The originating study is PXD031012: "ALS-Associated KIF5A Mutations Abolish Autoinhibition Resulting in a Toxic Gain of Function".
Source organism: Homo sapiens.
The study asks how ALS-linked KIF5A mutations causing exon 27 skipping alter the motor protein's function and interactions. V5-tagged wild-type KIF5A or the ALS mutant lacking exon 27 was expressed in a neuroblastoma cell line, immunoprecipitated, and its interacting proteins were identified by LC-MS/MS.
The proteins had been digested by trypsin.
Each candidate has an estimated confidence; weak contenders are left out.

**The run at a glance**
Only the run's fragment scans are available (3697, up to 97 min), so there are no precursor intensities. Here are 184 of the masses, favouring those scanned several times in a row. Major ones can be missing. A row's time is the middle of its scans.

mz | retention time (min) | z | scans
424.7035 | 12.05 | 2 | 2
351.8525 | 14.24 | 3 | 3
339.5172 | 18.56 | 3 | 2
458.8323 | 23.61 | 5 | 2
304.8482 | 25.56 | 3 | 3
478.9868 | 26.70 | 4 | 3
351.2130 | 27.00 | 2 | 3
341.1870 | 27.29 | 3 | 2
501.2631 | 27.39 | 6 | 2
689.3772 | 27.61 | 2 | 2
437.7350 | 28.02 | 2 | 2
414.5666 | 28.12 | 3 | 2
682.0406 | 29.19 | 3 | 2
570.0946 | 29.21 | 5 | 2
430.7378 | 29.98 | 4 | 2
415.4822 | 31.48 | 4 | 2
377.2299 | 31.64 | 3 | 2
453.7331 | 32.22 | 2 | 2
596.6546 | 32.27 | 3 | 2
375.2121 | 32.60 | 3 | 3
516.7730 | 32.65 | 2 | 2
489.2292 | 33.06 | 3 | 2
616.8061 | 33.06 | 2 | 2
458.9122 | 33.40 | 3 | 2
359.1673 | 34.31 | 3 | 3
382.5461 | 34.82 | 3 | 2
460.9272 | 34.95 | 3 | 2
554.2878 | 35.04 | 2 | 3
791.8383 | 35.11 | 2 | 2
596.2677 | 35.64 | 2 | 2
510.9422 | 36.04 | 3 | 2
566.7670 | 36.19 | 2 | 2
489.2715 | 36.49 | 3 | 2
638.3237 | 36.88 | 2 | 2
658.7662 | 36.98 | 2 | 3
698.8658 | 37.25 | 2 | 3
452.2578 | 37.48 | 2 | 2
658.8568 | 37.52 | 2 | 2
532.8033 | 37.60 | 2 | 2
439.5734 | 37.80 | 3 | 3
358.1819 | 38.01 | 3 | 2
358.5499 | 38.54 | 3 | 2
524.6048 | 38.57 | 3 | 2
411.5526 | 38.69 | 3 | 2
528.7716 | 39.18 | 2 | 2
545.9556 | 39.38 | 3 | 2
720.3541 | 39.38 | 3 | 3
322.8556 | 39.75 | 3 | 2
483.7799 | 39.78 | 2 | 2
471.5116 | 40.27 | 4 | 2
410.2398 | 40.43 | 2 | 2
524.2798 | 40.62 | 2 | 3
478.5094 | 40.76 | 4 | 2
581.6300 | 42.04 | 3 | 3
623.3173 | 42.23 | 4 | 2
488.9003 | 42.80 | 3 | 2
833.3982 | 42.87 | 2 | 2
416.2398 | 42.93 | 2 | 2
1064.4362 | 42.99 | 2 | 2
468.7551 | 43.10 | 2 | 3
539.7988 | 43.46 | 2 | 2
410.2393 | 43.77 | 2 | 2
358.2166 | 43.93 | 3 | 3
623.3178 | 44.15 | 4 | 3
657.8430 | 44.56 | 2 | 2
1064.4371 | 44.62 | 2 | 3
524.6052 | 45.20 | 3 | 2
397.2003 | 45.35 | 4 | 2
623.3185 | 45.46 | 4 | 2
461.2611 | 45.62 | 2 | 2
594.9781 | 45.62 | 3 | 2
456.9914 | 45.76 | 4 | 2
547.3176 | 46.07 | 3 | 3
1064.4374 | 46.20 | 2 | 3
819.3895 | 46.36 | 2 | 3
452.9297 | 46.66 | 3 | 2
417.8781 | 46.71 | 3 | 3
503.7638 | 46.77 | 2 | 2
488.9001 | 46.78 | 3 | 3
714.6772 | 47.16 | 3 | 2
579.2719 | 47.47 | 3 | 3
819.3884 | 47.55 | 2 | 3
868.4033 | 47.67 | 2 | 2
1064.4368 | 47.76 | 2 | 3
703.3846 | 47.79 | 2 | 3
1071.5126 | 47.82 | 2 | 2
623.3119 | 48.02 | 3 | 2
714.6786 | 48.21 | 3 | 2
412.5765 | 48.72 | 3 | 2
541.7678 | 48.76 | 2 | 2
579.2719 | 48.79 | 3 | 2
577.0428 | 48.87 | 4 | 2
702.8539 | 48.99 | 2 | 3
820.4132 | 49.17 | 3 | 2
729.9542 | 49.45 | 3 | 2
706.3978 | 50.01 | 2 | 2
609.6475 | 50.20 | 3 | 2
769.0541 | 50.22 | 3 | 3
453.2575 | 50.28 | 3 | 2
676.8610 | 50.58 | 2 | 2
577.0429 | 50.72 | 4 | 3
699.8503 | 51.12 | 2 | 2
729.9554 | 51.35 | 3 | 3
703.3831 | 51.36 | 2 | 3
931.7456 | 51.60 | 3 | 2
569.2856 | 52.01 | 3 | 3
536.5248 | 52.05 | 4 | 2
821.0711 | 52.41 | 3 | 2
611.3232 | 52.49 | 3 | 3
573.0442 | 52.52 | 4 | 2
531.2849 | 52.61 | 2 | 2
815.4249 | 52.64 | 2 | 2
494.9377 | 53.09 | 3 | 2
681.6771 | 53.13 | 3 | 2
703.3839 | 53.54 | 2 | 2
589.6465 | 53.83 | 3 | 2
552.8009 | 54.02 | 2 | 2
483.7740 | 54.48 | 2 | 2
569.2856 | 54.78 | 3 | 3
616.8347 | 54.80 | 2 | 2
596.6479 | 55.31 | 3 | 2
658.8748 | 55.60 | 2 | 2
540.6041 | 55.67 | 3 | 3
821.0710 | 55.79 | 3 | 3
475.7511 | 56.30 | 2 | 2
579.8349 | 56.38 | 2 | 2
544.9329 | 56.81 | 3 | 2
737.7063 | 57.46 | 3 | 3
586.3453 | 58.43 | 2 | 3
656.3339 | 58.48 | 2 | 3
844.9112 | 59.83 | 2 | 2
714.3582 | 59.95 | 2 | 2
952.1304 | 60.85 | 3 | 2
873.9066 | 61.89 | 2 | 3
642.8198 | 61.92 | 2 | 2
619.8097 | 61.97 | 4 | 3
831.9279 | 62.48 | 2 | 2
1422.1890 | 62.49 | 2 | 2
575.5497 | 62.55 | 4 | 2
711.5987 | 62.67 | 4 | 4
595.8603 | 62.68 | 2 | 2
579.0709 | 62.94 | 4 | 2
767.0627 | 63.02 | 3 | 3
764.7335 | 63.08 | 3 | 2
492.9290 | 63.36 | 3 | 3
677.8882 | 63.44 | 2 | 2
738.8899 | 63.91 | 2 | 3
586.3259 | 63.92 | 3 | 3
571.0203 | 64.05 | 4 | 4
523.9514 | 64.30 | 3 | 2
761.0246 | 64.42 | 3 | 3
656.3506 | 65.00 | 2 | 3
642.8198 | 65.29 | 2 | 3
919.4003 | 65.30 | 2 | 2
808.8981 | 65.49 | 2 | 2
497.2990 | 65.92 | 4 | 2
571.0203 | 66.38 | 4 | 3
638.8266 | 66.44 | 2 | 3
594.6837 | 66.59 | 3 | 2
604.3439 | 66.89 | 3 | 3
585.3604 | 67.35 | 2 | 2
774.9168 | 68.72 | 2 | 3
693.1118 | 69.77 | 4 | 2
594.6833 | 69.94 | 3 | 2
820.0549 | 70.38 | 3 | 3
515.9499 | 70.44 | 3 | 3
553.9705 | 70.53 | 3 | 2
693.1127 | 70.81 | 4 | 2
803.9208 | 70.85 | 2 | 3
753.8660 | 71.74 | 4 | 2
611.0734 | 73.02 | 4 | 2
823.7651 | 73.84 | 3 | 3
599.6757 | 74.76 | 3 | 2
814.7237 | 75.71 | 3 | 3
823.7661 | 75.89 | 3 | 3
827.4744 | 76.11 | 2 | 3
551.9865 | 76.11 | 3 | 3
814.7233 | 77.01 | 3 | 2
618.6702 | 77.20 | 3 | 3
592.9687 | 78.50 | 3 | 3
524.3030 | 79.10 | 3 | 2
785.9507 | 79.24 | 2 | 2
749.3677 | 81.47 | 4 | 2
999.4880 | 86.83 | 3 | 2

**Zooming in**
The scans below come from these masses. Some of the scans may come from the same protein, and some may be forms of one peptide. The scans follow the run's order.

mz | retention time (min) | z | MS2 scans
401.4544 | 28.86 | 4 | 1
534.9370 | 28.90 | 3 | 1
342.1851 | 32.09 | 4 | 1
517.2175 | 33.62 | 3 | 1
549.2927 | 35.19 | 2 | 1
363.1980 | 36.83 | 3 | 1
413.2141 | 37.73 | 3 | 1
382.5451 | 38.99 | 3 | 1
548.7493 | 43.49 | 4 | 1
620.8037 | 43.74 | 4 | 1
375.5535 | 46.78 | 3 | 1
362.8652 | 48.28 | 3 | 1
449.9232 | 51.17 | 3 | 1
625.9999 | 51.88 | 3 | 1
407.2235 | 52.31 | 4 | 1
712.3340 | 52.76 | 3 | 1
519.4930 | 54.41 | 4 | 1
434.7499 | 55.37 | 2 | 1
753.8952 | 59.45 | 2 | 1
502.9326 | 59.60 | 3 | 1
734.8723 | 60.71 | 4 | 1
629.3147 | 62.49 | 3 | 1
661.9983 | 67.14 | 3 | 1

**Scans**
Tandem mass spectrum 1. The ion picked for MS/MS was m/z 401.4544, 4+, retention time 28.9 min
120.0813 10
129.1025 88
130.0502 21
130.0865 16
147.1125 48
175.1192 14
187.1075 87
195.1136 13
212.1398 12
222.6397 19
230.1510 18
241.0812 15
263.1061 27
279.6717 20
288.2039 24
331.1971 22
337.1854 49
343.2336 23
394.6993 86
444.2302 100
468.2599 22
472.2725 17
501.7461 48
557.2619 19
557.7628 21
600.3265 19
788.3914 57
Candidate: KTLEEDVDDRAPSK, very high, 99%
Protein: Nucleolar GTP-binding protein 2 (GNL2, Q13823)
Marked peaks: 444.2302 -> y8++ | 129.1025 -> y1-H2O | 394.6993 -> y7++ | 788.3914 -> y7 | 337.1854 -> y6++ | 147.1125 -> y1 | 501.7461 -> y9++ | 343.2336 -> b3 | 331.1971 -> y3 | 557.7628 -> y10-H2O++ M+1 | 279.6717 -> y5++ | 557.2619 -> y10-H2O++ | 230.1510 -> b2 | 472.2725 -> b4 | 130.0865 -> y1-NH3 | 212.1398 -> b2-H2O

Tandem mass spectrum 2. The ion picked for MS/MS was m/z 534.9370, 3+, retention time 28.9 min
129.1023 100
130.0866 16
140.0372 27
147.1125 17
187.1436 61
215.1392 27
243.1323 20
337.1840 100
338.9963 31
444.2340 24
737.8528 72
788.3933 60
Same neutral mass as scan 1, in a different charge state and at about the same time. Recurring here: scan 1's y1, y6++, y7 and y8++.
Candidate: KTLEEDVDDRAPSK, high, 90%
Protein: Nucleolar GTP-binding protein 2 (GNL2, Q13823)
Marked peaks: 129.1023 -> y1-H2O | 337.1840 -> y6++ | 737.8528 -> y13++ | 187.1436 -> internal TL-CO | 788.3933 -> y7 | 215.1392 -> internal TL | 444.2340 -> y8++ | 243.1323 -> internal LE | 147.1125 -> y1 | 130.0866 -> y1-NH3

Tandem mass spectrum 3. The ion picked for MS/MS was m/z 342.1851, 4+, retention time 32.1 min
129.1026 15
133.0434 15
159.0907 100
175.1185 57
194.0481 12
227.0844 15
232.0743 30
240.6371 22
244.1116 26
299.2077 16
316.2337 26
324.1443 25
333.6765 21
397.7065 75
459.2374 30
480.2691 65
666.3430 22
Candidate: KVAC(+57.02)IGAWHPAR, very high, 99%
Protein: Large ribosomal subunit protein uL3 (RPL3, P39023) (or a close relative)
Marked peaks: 159.0907 -> imm. W | 397.7065 -> y7++ | 480.2691 -> y4 | 175.1185 -> y1 | 232.0743 -> internal AC(+57.02) | 459.2374 -> b4 | 324.1443 -> internal WH | 666.3430 -> y5 | 240.6371 -> y4++ | 333.6765 -> y5++ | 299.2077 -> b3 | 133.0434 -> imm. C(cam)

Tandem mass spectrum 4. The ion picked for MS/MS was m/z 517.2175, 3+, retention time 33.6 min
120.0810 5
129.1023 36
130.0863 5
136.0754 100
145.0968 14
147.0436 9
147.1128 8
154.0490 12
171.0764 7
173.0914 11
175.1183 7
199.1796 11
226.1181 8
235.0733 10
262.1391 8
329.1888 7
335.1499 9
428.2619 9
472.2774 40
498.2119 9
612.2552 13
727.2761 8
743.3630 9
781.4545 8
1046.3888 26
Candidate: YPDKGFDDNYC(+57.02)R, very high, 99%
Protein: Hepatocyte growth factor (HGF, P14210)
Marked peaks: 136.0754 -> imm. Y | 1046.3888 -> y8 | 612.2552 -> y4 | 335.1499 -> y2 | 498.2119 -> y3 | 727.2761 -> y5 | 175.1183 -> y1 | 120.0810 -> imm. F

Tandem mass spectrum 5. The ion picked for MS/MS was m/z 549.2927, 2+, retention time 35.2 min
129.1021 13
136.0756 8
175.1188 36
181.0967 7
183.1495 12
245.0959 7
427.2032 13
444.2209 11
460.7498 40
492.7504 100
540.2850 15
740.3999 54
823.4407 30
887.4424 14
Candidate: LPM(+15.99)SLLHDR, very high, 99%
Protein: Nucleolar GTP-binding protein 2 (GNL2, Q13823)
Marked peaks: 492.7504 -> y8++ | 740.3999 -> y6 | 460.7498 -> y8-CH4SO++ | 175.1188 -> y1 | 823.4407 -> y7-CH4SO | 540.2850 -> y4 | 887.4424 -> y7 | 427.2032 -> y3 | 183.1495 -> a2 | 444.2209 -> y7++ | 245.0959 -> internal PM(+15.99)

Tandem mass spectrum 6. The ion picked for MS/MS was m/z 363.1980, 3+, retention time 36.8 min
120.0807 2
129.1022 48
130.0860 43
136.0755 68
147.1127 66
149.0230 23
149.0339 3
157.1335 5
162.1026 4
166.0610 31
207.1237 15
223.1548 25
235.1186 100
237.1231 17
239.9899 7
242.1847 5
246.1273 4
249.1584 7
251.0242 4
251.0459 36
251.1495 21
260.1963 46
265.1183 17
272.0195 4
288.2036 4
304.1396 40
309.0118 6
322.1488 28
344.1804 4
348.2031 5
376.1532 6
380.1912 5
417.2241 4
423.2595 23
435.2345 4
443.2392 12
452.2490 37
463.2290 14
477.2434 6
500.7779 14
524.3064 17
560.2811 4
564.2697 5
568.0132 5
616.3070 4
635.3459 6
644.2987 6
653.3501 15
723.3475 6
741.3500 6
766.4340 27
Candidate: SPHIETYLK, very high, 99%
Protein: Nucleolar GTP-binding protein 2 (GNL2, Q13823)
Marked peaks: 235.1186 -> internal PH | 136.0755 -> imm. Y | 147.1127 -> y1 | 129.1022 -> y1-H2O | 260.1963 -> y2 | 130.0860 -> y1-NH3 | 304.1396 -> b3-H2O | 452.2490 -> y7++ | 322.1488 -> b3 | 766.4340 -> y6 | 223.1548 -> internal HI-CO | 423.2595 -> y3 | 251.1495 -> internal HI | 524.3064 -> y4 | 237.1231 -> internal TY-CO | 265.1183 -> internal TY | 653.3501 -> y5 | 207.1237 -> internal PH-CO | 500.7779 -> y8++ | 741.3500 -> internal PHIETY | 477.2434 -> internal PHIE | 242.1847 -> y2-H2O | 348.2031 -> internal PHI | 380.1912 -> internal HIE | 435.2345 -> b4 | 417.2241 -> b4-H2O | 344.1804 -> internal IET

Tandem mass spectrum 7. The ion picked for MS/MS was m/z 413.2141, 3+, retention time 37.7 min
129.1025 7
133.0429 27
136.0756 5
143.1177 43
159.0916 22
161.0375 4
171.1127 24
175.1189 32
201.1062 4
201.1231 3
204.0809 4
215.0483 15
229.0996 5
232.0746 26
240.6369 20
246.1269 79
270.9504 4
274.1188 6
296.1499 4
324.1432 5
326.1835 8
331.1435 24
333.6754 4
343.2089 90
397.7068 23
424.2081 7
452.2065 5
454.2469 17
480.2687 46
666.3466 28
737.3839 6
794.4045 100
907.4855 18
Relative to scan 3, this peptide measures about 128.09 Da lighter. The peaks in common include that scan's y1, y4, y4++, y5, y5++ and y7++. Moved by the same mass: that scan's b3 to 171.1127 (b2 here), b4 to 331.1435 (b3 here).
Candidate: VAC(+57.02)IGAWHPAR, very high, 99%
Protein: Large ribosomal subunit protein uL3 (RPL3, P39023) (or a close relative)
Marked peaks: 794.4045 -> y7 | 343.2089 -> y3 | 480.2687 -> y4 | 143.1177 -> a2 | 175.1189 -> y1 | 666.3466 -> y5 | 133.0429 -> imm. C(cam) | 232.0746 -> internal AC(+57.02) | 331.1435 -> b3 | 171.1127 -> b2 | 397.7068 -> y7++ | 159.0916 -> imm. W | 240.6369 -> y4++ | 907.4855 -> y8 | 454.2469 -> y8++ | 326.1835 -> y3-NH3 | 737.3839 -> y6 | 452.2065 -> internal GAWH | 324.1432 -> internal WH | 204.0809 -> internal AC(+57.02)-CO | 333.6754 -> y5++ | 296.1499 -> internal WH-CO

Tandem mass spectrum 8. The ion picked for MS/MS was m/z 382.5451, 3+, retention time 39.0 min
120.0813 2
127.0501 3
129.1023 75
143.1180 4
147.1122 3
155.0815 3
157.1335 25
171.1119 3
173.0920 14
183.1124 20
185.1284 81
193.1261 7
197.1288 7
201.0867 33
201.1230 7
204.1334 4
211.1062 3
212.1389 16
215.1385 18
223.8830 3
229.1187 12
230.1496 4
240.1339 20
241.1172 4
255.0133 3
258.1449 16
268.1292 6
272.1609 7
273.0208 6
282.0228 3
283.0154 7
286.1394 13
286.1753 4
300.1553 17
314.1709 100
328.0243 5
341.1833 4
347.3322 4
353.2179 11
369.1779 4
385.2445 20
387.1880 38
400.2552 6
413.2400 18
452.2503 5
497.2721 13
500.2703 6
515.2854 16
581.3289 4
Candidate: ELGISPIMTGK, high, 90%
Protein: [F-actin]-monooxygenase MICAL3 (MICAL3, Q7RTP6)
Marked peaks: 129.1023 -> y1-H2O | 385.2445 -> a4 | 215.1385 -> a2 | 413.2400 -> b4 | 300.1553 -> b3 | 272.1609 -> a3 | 500.2703 -> b5 | 452.2503 -> y9++ | 204.1334 -> y2 | 147.1122 -> y1

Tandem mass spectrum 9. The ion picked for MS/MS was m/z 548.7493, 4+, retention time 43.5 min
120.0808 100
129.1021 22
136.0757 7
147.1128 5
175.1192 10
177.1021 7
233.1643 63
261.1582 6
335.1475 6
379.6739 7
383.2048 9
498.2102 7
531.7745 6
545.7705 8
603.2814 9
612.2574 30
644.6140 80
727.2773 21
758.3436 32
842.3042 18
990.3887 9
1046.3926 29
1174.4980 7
Against scan 4, this peptide measures about 642.34 Da heavier. The peaks in common include that scan's y1, y2, y3, y4, y5 and y8.
Candidate: FLPERYPDKGFDDNYC(+57.02)R, very high, 99%
Protein: Hepatocyte growth factor (HGF, P14210)
Marked peaks: 120.0808 -> imm. F | 644.6140 -> y15+++ | 233.1643 -> a2 | 758.3436 -> internal PERYPD | 612.2574 -> y4 | 1046.3926 -> y8 | 727.2773 -> y5 | 842.3042 -> y6 | 175.1192 -> y1 | 383.2048 -> internal PER | 136.0757 -> imm. Y | 498.2102 -> y3 | 1174.4980 -> y9 | 335.1475 -> y2 | 261.1582 -> b2

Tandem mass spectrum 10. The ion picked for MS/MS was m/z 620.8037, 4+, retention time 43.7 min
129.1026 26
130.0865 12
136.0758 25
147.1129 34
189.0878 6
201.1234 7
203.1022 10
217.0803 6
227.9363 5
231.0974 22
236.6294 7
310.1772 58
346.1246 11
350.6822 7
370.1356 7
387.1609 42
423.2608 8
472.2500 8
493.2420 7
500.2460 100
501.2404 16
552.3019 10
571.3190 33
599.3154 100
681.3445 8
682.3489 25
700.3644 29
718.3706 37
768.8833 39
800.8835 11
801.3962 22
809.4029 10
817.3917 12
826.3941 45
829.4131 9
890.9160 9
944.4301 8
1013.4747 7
Candidate: DRDLVTEDTGVRNEAQEEIYK, very high, 99%
Protein: Nucleolar GTP-binding protein 2 (GNL2, Q13823)
Marked peaks: 599.3154 -> b5 | 500.2460 -> b4 | 310.1772 -> y2 | 826.3941 -> y14++ | 387.1609 -> b3 | 768.8833 -> y13++ | 718.3706 -> y12++ | 147.1129 -> y1 | 571.3190 -> a5 | 700.3644 -> b6 | 129.1026 -> y1-H2O | 136.0758 -> imm. Y | 682.3489 -> b6-H2O | 231.0974 -> internal TE | 130.0865 -> y1-NH3 | 817.3917 -> y14-H2O++ | 800.8835 -> b14++ | 346.1246 -> internal TED | 203.1022 -> internal TE-CO | 809.4029 -> y6 | 552.3019 -> y4 | 890.9160 -> y15++ | 829.4131 -> b7 | 423.2608 -> y3 | 681.3445 -> y5 | 472.2500 -> a4 | 944.4301 -> b8 | 350.6822 -> b6++ | 201.1234 -> internal VT | 370.1356 -> b3-NH3 | 189.0878 -> internal DT-CO | 217.0803 -> internal DT

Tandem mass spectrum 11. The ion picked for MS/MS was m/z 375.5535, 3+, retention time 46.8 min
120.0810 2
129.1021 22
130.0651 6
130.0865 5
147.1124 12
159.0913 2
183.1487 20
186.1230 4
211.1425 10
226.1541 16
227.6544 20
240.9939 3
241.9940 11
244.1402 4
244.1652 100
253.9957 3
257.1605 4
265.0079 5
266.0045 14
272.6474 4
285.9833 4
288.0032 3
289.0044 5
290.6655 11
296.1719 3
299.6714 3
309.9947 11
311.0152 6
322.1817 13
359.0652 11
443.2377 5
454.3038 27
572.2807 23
Candidate: AGKWEVPLPK, very high, 99%
Protein: Ribosome biogenesis protein NSA2 homolog (NSA2, O95478)
Marked peaks: 244.1652 -> y2 | 454.3038 -> y4 | 572.2807 -> b5 | 129.1021 -> y1-H2O | 183.1487 -> internal PL-CO | 227.6544 -> y4++ | 226.1541 -> y2-H2O | 147.1124 -> y1 | 211.1425 -> internal PL | 130.0865 -> y1-NH3 | 443.2377 -> b4 | 257.1605 -> b3 | 186.1230 -> internal GK | 159.0913 -> imm. W

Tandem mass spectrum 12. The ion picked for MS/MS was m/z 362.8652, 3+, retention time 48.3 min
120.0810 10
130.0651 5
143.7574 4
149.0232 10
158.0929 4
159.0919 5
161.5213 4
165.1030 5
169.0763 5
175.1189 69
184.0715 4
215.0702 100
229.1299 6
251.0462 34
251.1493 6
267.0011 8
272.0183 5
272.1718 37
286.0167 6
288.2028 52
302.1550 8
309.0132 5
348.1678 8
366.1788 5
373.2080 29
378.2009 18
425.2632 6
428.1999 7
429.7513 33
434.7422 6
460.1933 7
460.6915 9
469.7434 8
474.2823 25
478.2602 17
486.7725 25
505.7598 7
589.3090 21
Candidate: NNLRDWLR, very high, 99%
Protein: Large ribosomal subunit protein eL22 (RPL22, P35268) (or a close relative)
Marked peaks: 175.1189 -> y1 | 288.2028 -> y2 | 429.7513 -> y6++ | 373.2080 -> y5++ | 486.7725 -> y7++ | 474.2823 -> y3 | 589.3090 -> y4 | 478.2602 -> y7-NH3++ | 229.1299 -> y3-NH3++ | 159.0919 -> imm. W | 158.0929 -> y1-NH3

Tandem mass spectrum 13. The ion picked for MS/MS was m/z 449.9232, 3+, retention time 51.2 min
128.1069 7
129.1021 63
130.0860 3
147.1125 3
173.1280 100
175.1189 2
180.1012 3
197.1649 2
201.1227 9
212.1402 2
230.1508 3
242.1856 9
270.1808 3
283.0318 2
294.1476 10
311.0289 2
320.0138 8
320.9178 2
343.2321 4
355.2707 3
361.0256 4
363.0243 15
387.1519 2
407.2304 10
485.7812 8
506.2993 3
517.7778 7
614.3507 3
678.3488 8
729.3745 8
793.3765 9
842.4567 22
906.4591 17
Candidate: SILKLDGDVLM(+15.99)K, very high, 99%
Protein: Protein LLP homolog (LLPH, Q9BRT6)
Marked peaks: 173.1280 -> a2 | 129.1021 -> y1-H2O | 842.4567 -> b8 | 906.4591 -> y8 | 407.2304 -> y3 | 294.1476 -> y2 | 201.1227 -> b2 | 242.1856 -> internal LK | 793.3765 -> y7 | 678.3488 -> y6 | 485.7812 -> y9-CH4SO++ | 729.3745 -> y7-CH4SO | 517.7778 -> y9++ | 343.2321 -> y3-CH4SO | 355.2707 -> internal ILK | 614.3507 -> y6-CH4SO | 147.1125 -> y1 | 230.1508 -> y2-CH4SO | 506.2993 -> y4 | 130.0860 -> y1-NH3 | 387.1519 -> internal DGDV

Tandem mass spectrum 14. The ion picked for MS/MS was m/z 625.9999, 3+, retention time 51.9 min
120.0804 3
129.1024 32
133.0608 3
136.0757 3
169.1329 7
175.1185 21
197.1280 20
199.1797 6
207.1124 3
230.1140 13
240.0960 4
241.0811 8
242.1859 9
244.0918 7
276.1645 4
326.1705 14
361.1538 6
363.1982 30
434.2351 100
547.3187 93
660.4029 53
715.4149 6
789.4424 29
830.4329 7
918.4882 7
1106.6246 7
Candidate: LKTQMLDQEELLASTR, very high, 99%
Protein: Kinesin-1 heavy chain (KIF5B, P33176)
Marked peaks: 434.2351 -> y4 | 547.3187 -> y5 | 660.4029 -> y6 | 363.1982 -> y3 | 789.4424 -> y7 | 175.1185 -> y1 | 230.1140 -> internal TQ | 242.1859 -> b2 | 918.4882 -> y8 | 244.0918 -> internal DQ | 715.4149 -> b6 | 361.1538 -> internal TQM | 276.1645 -> y2

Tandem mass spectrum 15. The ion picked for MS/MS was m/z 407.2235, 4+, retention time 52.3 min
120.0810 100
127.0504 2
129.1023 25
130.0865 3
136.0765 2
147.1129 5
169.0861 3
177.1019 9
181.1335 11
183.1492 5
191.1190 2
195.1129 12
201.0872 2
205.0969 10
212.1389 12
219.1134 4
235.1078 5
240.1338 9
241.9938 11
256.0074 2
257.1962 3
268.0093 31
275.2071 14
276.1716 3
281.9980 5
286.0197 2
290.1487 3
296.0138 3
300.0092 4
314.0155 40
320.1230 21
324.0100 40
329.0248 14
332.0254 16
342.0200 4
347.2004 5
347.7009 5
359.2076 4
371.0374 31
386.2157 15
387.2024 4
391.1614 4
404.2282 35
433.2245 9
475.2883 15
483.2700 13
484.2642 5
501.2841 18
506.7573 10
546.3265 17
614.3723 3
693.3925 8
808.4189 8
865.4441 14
Candidate: KFQPLFGDFAAEKK, very high, 99%
Protein: Ribosome biogenesis regulatory protein homolog (RRS1, Q15050)
Marked peaks: 120.0810 -> imm. F | 404.2282 -> b3 | 129.1023 -> y1-H2O | 320.1230 -> internal FGD | 501.2841 -> b4 | 546.3265 -> y5 | 475.2883 -> y4 | 386.2157 -> b3-H2O | 275.2071 -> y2 | 865.4441 -> y8 | 483.2700 -> b4-H2O | 506.7573 -> y9++ | 205.0969 -> internal FG | 433.2245 -> y8++ | 177.1019 -> internal FG-CO | 693.3925 -> y6 | 808.4189 -> y7 | 147.1129 -> y1 | 484.2642 -> b4-NH3 | 347.2004 -> y6++ | 387.2024 -> b3-NH3 | 219.1134 -> internal FA | 391.1614 -> internal GDFA | 614.3723 -> b5 | 276.1716 -> b2 | 257.1962 -> y2-H2O | 130.0865 -> y1-NH3 | 290.1487 -> internal FAA | 201.0872 -> internal AE | 191.1190 -> internal FA-CO

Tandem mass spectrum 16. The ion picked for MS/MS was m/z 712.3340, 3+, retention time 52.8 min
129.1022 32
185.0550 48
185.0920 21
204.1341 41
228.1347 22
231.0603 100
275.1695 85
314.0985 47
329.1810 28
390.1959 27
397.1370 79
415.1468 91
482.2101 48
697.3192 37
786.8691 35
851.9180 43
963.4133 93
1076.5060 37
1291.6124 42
Candidate: DDTTLNALNTLHESGYDAGK, high, 90%
Protein: Arginine-glutamic acid dipeptide repeats protein (RERE, Q9P2R6)
Marked peaks: 231.0603 -> b2 | 963.4133 -> y9 | 415.1468 -> b4-H2O | 275.1695 -> y3 | 482.2101 -> y9++ | 314.0985 -> b3-H2O | 851.9180 -> y16++ | 204.1341 -> y2 | 1076.5060 -> y10 | 697.3192 -> y7 | 786.8691 -> y15-NH3++ | 129.1022 -> y1-H2O | 329.1810 -> internal TLN | 390.1959 -> y4 | 228.1347 -> internal LN

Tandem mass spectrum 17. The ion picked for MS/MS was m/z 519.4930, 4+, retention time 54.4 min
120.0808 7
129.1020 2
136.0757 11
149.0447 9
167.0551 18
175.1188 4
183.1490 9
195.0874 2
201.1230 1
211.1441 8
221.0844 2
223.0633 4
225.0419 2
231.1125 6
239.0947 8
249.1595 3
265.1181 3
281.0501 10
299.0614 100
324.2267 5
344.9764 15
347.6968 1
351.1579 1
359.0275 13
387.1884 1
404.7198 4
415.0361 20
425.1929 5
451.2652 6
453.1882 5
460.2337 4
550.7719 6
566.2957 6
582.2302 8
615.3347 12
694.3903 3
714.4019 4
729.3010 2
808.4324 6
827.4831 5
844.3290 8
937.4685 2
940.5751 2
Candidate: EFGHEFDLYENKDYIR, high, 90%
Protein: Hepatocyte growth factor (HGF, P14210)
Marked peaks: 136.0757 -> imm. Y | 844.3290 -> b7-H2O | 582.2302 -> b5-H2O | 120.0808 -> imm. F | 451.2652 -> y3 | 566.2957 -> y4 | 808.4324 -> y6 | 550.7719 -> y8++ | 453.1882 -> b4-H2O | 175.1188 -> y1 | 460.2337 -> y7-H2O++ | 404.7198 -> y6++ | 694.3903 -> y5 | 729.3010 -> b6-H2O | 937.4685 -> y7 | 347.6968 -> y5++

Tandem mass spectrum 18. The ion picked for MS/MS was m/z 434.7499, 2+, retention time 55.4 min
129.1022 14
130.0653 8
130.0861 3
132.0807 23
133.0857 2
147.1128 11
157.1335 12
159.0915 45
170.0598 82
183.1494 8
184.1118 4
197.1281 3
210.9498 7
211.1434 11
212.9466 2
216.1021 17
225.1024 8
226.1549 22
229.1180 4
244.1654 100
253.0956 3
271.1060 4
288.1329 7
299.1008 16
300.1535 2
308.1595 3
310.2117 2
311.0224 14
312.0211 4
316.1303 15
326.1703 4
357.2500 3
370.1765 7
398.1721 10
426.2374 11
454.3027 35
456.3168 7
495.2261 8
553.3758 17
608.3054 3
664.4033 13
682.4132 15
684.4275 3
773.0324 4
Compared with scan 11, this peptide measures about 256.15 Da lighter. Recurring here: that scan's y1, y2 and y4. Shifted by that mass: that scan's b5 to 316.1303 (b2 here).
Candidate: WEVPLPK, very high, 99%
Protein: Ribosome biogenesis protein NSA2 homolog (NSA2, O95478)
Marked peaks: 244.1654 -> y2 | 159.0915 -> imm. W | 454.3027 -> y4 | 226.1549 -> y2-H2O | 553.3758 -> y5 | 682.4132 -> y6 | 316.1303 -> b2 | 129.1022 -> y1-H2O | 664.4033 -> y6-H2O | 147.1128 -> y1 | 211.1434 -> internal PL | 426.2374 -> prec-NH3++ | 183.1494 -> internal PL-CO | 288.1329 -> a2 | 229.1180 -> internal EV | 326.1703 -> internal EVP | 197.1281 -> internal VP | 130.0861 -> y1-NH3 | 357.2500 -> y3 | 308.1595 -> internal EVP-H2O | 310.2117 -> internal VPL

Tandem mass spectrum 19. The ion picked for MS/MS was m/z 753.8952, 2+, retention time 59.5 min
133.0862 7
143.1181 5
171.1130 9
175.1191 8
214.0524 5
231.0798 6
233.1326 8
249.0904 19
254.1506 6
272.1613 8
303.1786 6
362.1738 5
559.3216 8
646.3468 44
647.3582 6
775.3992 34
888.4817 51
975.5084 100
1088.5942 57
Candidate: M(+15.99)LEKKELSEDIR, high, 95%
Protein: Envoplakin (EVPL, Q92817)
Marked peaks: 975.5084 -> b8 | 888.4817 -> b7 | 646.3468 -> b5 | 775.3992 -> b6 | 175.1191 -> y1 | 233.1326 -> a2 | 559.3216 -> y9++ | 362.1738 -> a3

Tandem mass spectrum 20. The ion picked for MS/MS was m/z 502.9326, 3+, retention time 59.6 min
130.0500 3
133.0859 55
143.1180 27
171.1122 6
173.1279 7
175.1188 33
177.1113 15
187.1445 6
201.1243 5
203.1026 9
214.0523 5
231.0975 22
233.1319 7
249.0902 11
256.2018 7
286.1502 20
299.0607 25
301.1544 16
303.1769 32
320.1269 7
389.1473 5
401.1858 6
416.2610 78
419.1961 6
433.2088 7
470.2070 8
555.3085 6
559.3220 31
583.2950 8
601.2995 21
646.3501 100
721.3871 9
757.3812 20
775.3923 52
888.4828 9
The same neutral mass as scan 19, in a different charge state and at about the same time. The peaks in common include scan 19's b5, b6, b7, y1 and y9++.
Candidate: M(+15.99)LEKKELSEDIR, high, 90%
Protein: Envoplakin (EVPL, Q92817)
Marked peaks: 646.3501 -> b5 | 775.3923 -> b6 | 175.1188 -> y1 | 559.3220 -> y9++ | 601.2995 -> y5-H2O | 757.3812 -> b6-H2O | 301.1544 -> y5-H2O++ | 888.4828 -> b7 | 173.1279 -> internal LS-CO | 233.1319 -> a2 | 201.1243 -> internal LS

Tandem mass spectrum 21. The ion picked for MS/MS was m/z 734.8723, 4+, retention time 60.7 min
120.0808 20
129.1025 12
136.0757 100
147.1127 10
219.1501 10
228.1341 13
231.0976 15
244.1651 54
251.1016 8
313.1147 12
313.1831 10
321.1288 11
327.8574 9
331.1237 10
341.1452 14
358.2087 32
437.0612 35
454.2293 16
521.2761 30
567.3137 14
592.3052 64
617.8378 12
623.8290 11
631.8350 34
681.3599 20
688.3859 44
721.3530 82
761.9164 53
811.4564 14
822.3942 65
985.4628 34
Candidate: LTHTDLKPENILFVQSDYTEAYNPK, very high, 99%
Protein: Dual specificity protein kinase CLK1 (CLK1, P49759)
Marked peaks: 136.0757 -> imm. Y | 721.3530 -> y6 | 822.3942 -> y7 | 592.3052 -> y5 | 244.1651 -> y2 | 761.9164 -> b13++ | 688.3859 -> b12++ | 631.8350 -> b11++ | 985.4628 -> y8 | 358.2087 -> y3 | 521.2761 -> y4 | 120.0808 -> imm. F | 681.3599 -> b6 | 454.2293 -> internal PENI | 231.0976 -> internal TE | 811.4564 -> b14++ | 567.3137 -> internal PENIL | 341.1452 -> internal PEN | 228.1341 -> internal NI | 129.1025 -> y1-H2O | 313.1147 -> internal QSD-H2O | 331.1237 -> internal QSD | 147.1127 -> y1

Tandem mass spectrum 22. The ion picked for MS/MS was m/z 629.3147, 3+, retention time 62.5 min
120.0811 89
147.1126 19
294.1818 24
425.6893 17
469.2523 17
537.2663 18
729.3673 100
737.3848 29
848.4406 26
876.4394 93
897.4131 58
Candidate: RPNTPYFIC(+57.02)SIQDFK, very high, 99%
Protein: Arginine-glutamic acid dipeptide repeats protein (RERE, Q9P2R6)
Marked peaks: 729.3673 -> b6 | 876.4394 -> b7 | 120.0811 -> imm. F | 897.4131 -> y7 | 737.3848 -> y6 | 848.4406 -> a7 | 294.1818 -> y2 | 147.1126 -> y1 | 537.2663 -> y4 | 469.2523 -> b4

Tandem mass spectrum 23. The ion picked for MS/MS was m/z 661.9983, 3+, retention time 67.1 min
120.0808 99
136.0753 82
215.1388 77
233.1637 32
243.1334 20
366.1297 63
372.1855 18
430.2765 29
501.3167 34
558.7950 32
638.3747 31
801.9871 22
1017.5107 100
Candidate: ELFISDYVDTYHAAALR, high, 90%
Protein: Arginine-glutamic acid dipeptide repeats protein (RERE, Q9P2R6)
Marked peaks: 1017.5107 -> y9 | 120.0808 -> imm. F | 136.0753 -> imm. Y | 215.1388 -> a2 | 366.1297 -> internal SDY | 501.3167 -> y5 | 558.7950 -> y10++ | 638.3747 -> y6 | 430.2765 -> y4 | 243.1334 -> b2

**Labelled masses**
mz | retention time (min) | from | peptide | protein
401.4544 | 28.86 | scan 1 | KTLEEDVDDRAPSK | GNL2
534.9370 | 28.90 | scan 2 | KTLEEDVDDRAPSK | GNL2
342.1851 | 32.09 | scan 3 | KVAC(+57.02)IGAWHPAR | RPL3 (or a close relative)
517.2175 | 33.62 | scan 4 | YPDKGFDDNYC(+57.02)R | HGF
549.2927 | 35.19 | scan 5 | LPM(+15.99)SLLHDR | GNL2
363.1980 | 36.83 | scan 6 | SPHIETYLK | GNL2
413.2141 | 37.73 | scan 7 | VAC(+57.02)IGAWHPAR | RPL3 (or a close relative)
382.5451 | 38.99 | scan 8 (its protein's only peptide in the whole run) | ELGISPIMTGK | MICAL3 (rests on one peptide)
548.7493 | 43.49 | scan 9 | FLPERYPDKGFDDNYC(+57.02)R | HGF
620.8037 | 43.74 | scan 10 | DRDLVTEDTGVRNEAQEEIYK | GNL2
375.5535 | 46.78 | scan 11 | AGKWEVPLPK | NSA2
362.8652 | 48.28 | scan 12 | NNLRDWLR | RPL22 (or a close relative)
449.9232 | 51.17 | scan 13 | SILKLDGDVLM(+15.99)K | LLPH
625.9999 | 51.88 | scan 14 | LKTQMLDQEELLASTR | KIF5B
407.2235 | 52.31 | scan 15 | KFQPLFGDFAAEKK | RRS1
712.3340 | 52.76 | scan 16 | DDTTLNALNTLHESGYDAGK | RERE
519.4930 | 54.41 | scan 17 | EFGHEFDLYENKDYIR | HGF
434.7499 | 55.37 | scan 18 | WEVPLPK | NSA2
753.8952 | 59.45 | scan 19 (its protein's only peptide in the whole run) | M(+15.99)LEKKELSEDIR | EVPL (rests on one peptide)
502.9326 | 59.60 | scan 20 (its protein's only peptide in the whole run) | M(+15.99)LEKKELSEDIR | EVPL (rests on one peptide)
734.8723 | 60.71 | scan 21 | LTHTDLKPENILFVQSDYTEAYNPK | CLK1
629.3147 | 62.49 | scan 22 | RPNTPYFIC(+57.02)SIQDFK | RERE
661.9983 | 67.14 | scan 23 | ELFISDYVDTYHAAALR | RERE

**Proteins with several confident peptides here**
- Scans 1, 2, 5, 6 and 10: 4 peptides of Nucleolar GTP-binding protein 2 (GNL2, Q13823). These scans cover residues 116-124, 179-199, 234-242 and 641-654 of its 731 residues.
- Scans 3 and 7: 2 peptides of Large ribosomal subunit protein uL3 (RPL3, P39023). These scans cover residues 250-261 of its 403 residues. Each could also come from a close relative.
- Scans 4, 9 and 17: 3 peptides of Hepatocyte growth factor (HGF, P14210). These scans cover residues 111-126 and 245-261 of its 728 residues.
- Scans 11 and 18: 2 peptides of Ribosome biogenesis protein NSA2 homolog (NSA2, O95478). These scans cover residues 114-123 of its 260 residues.
- Scans 16, 22 and 23: 3 peptides of Arginine-glutamic acid dipeptide repeats protein (RERE, Q9P2R6). These scans cover residues 117-131, 226-242 and 359-378 of its 1566 residues.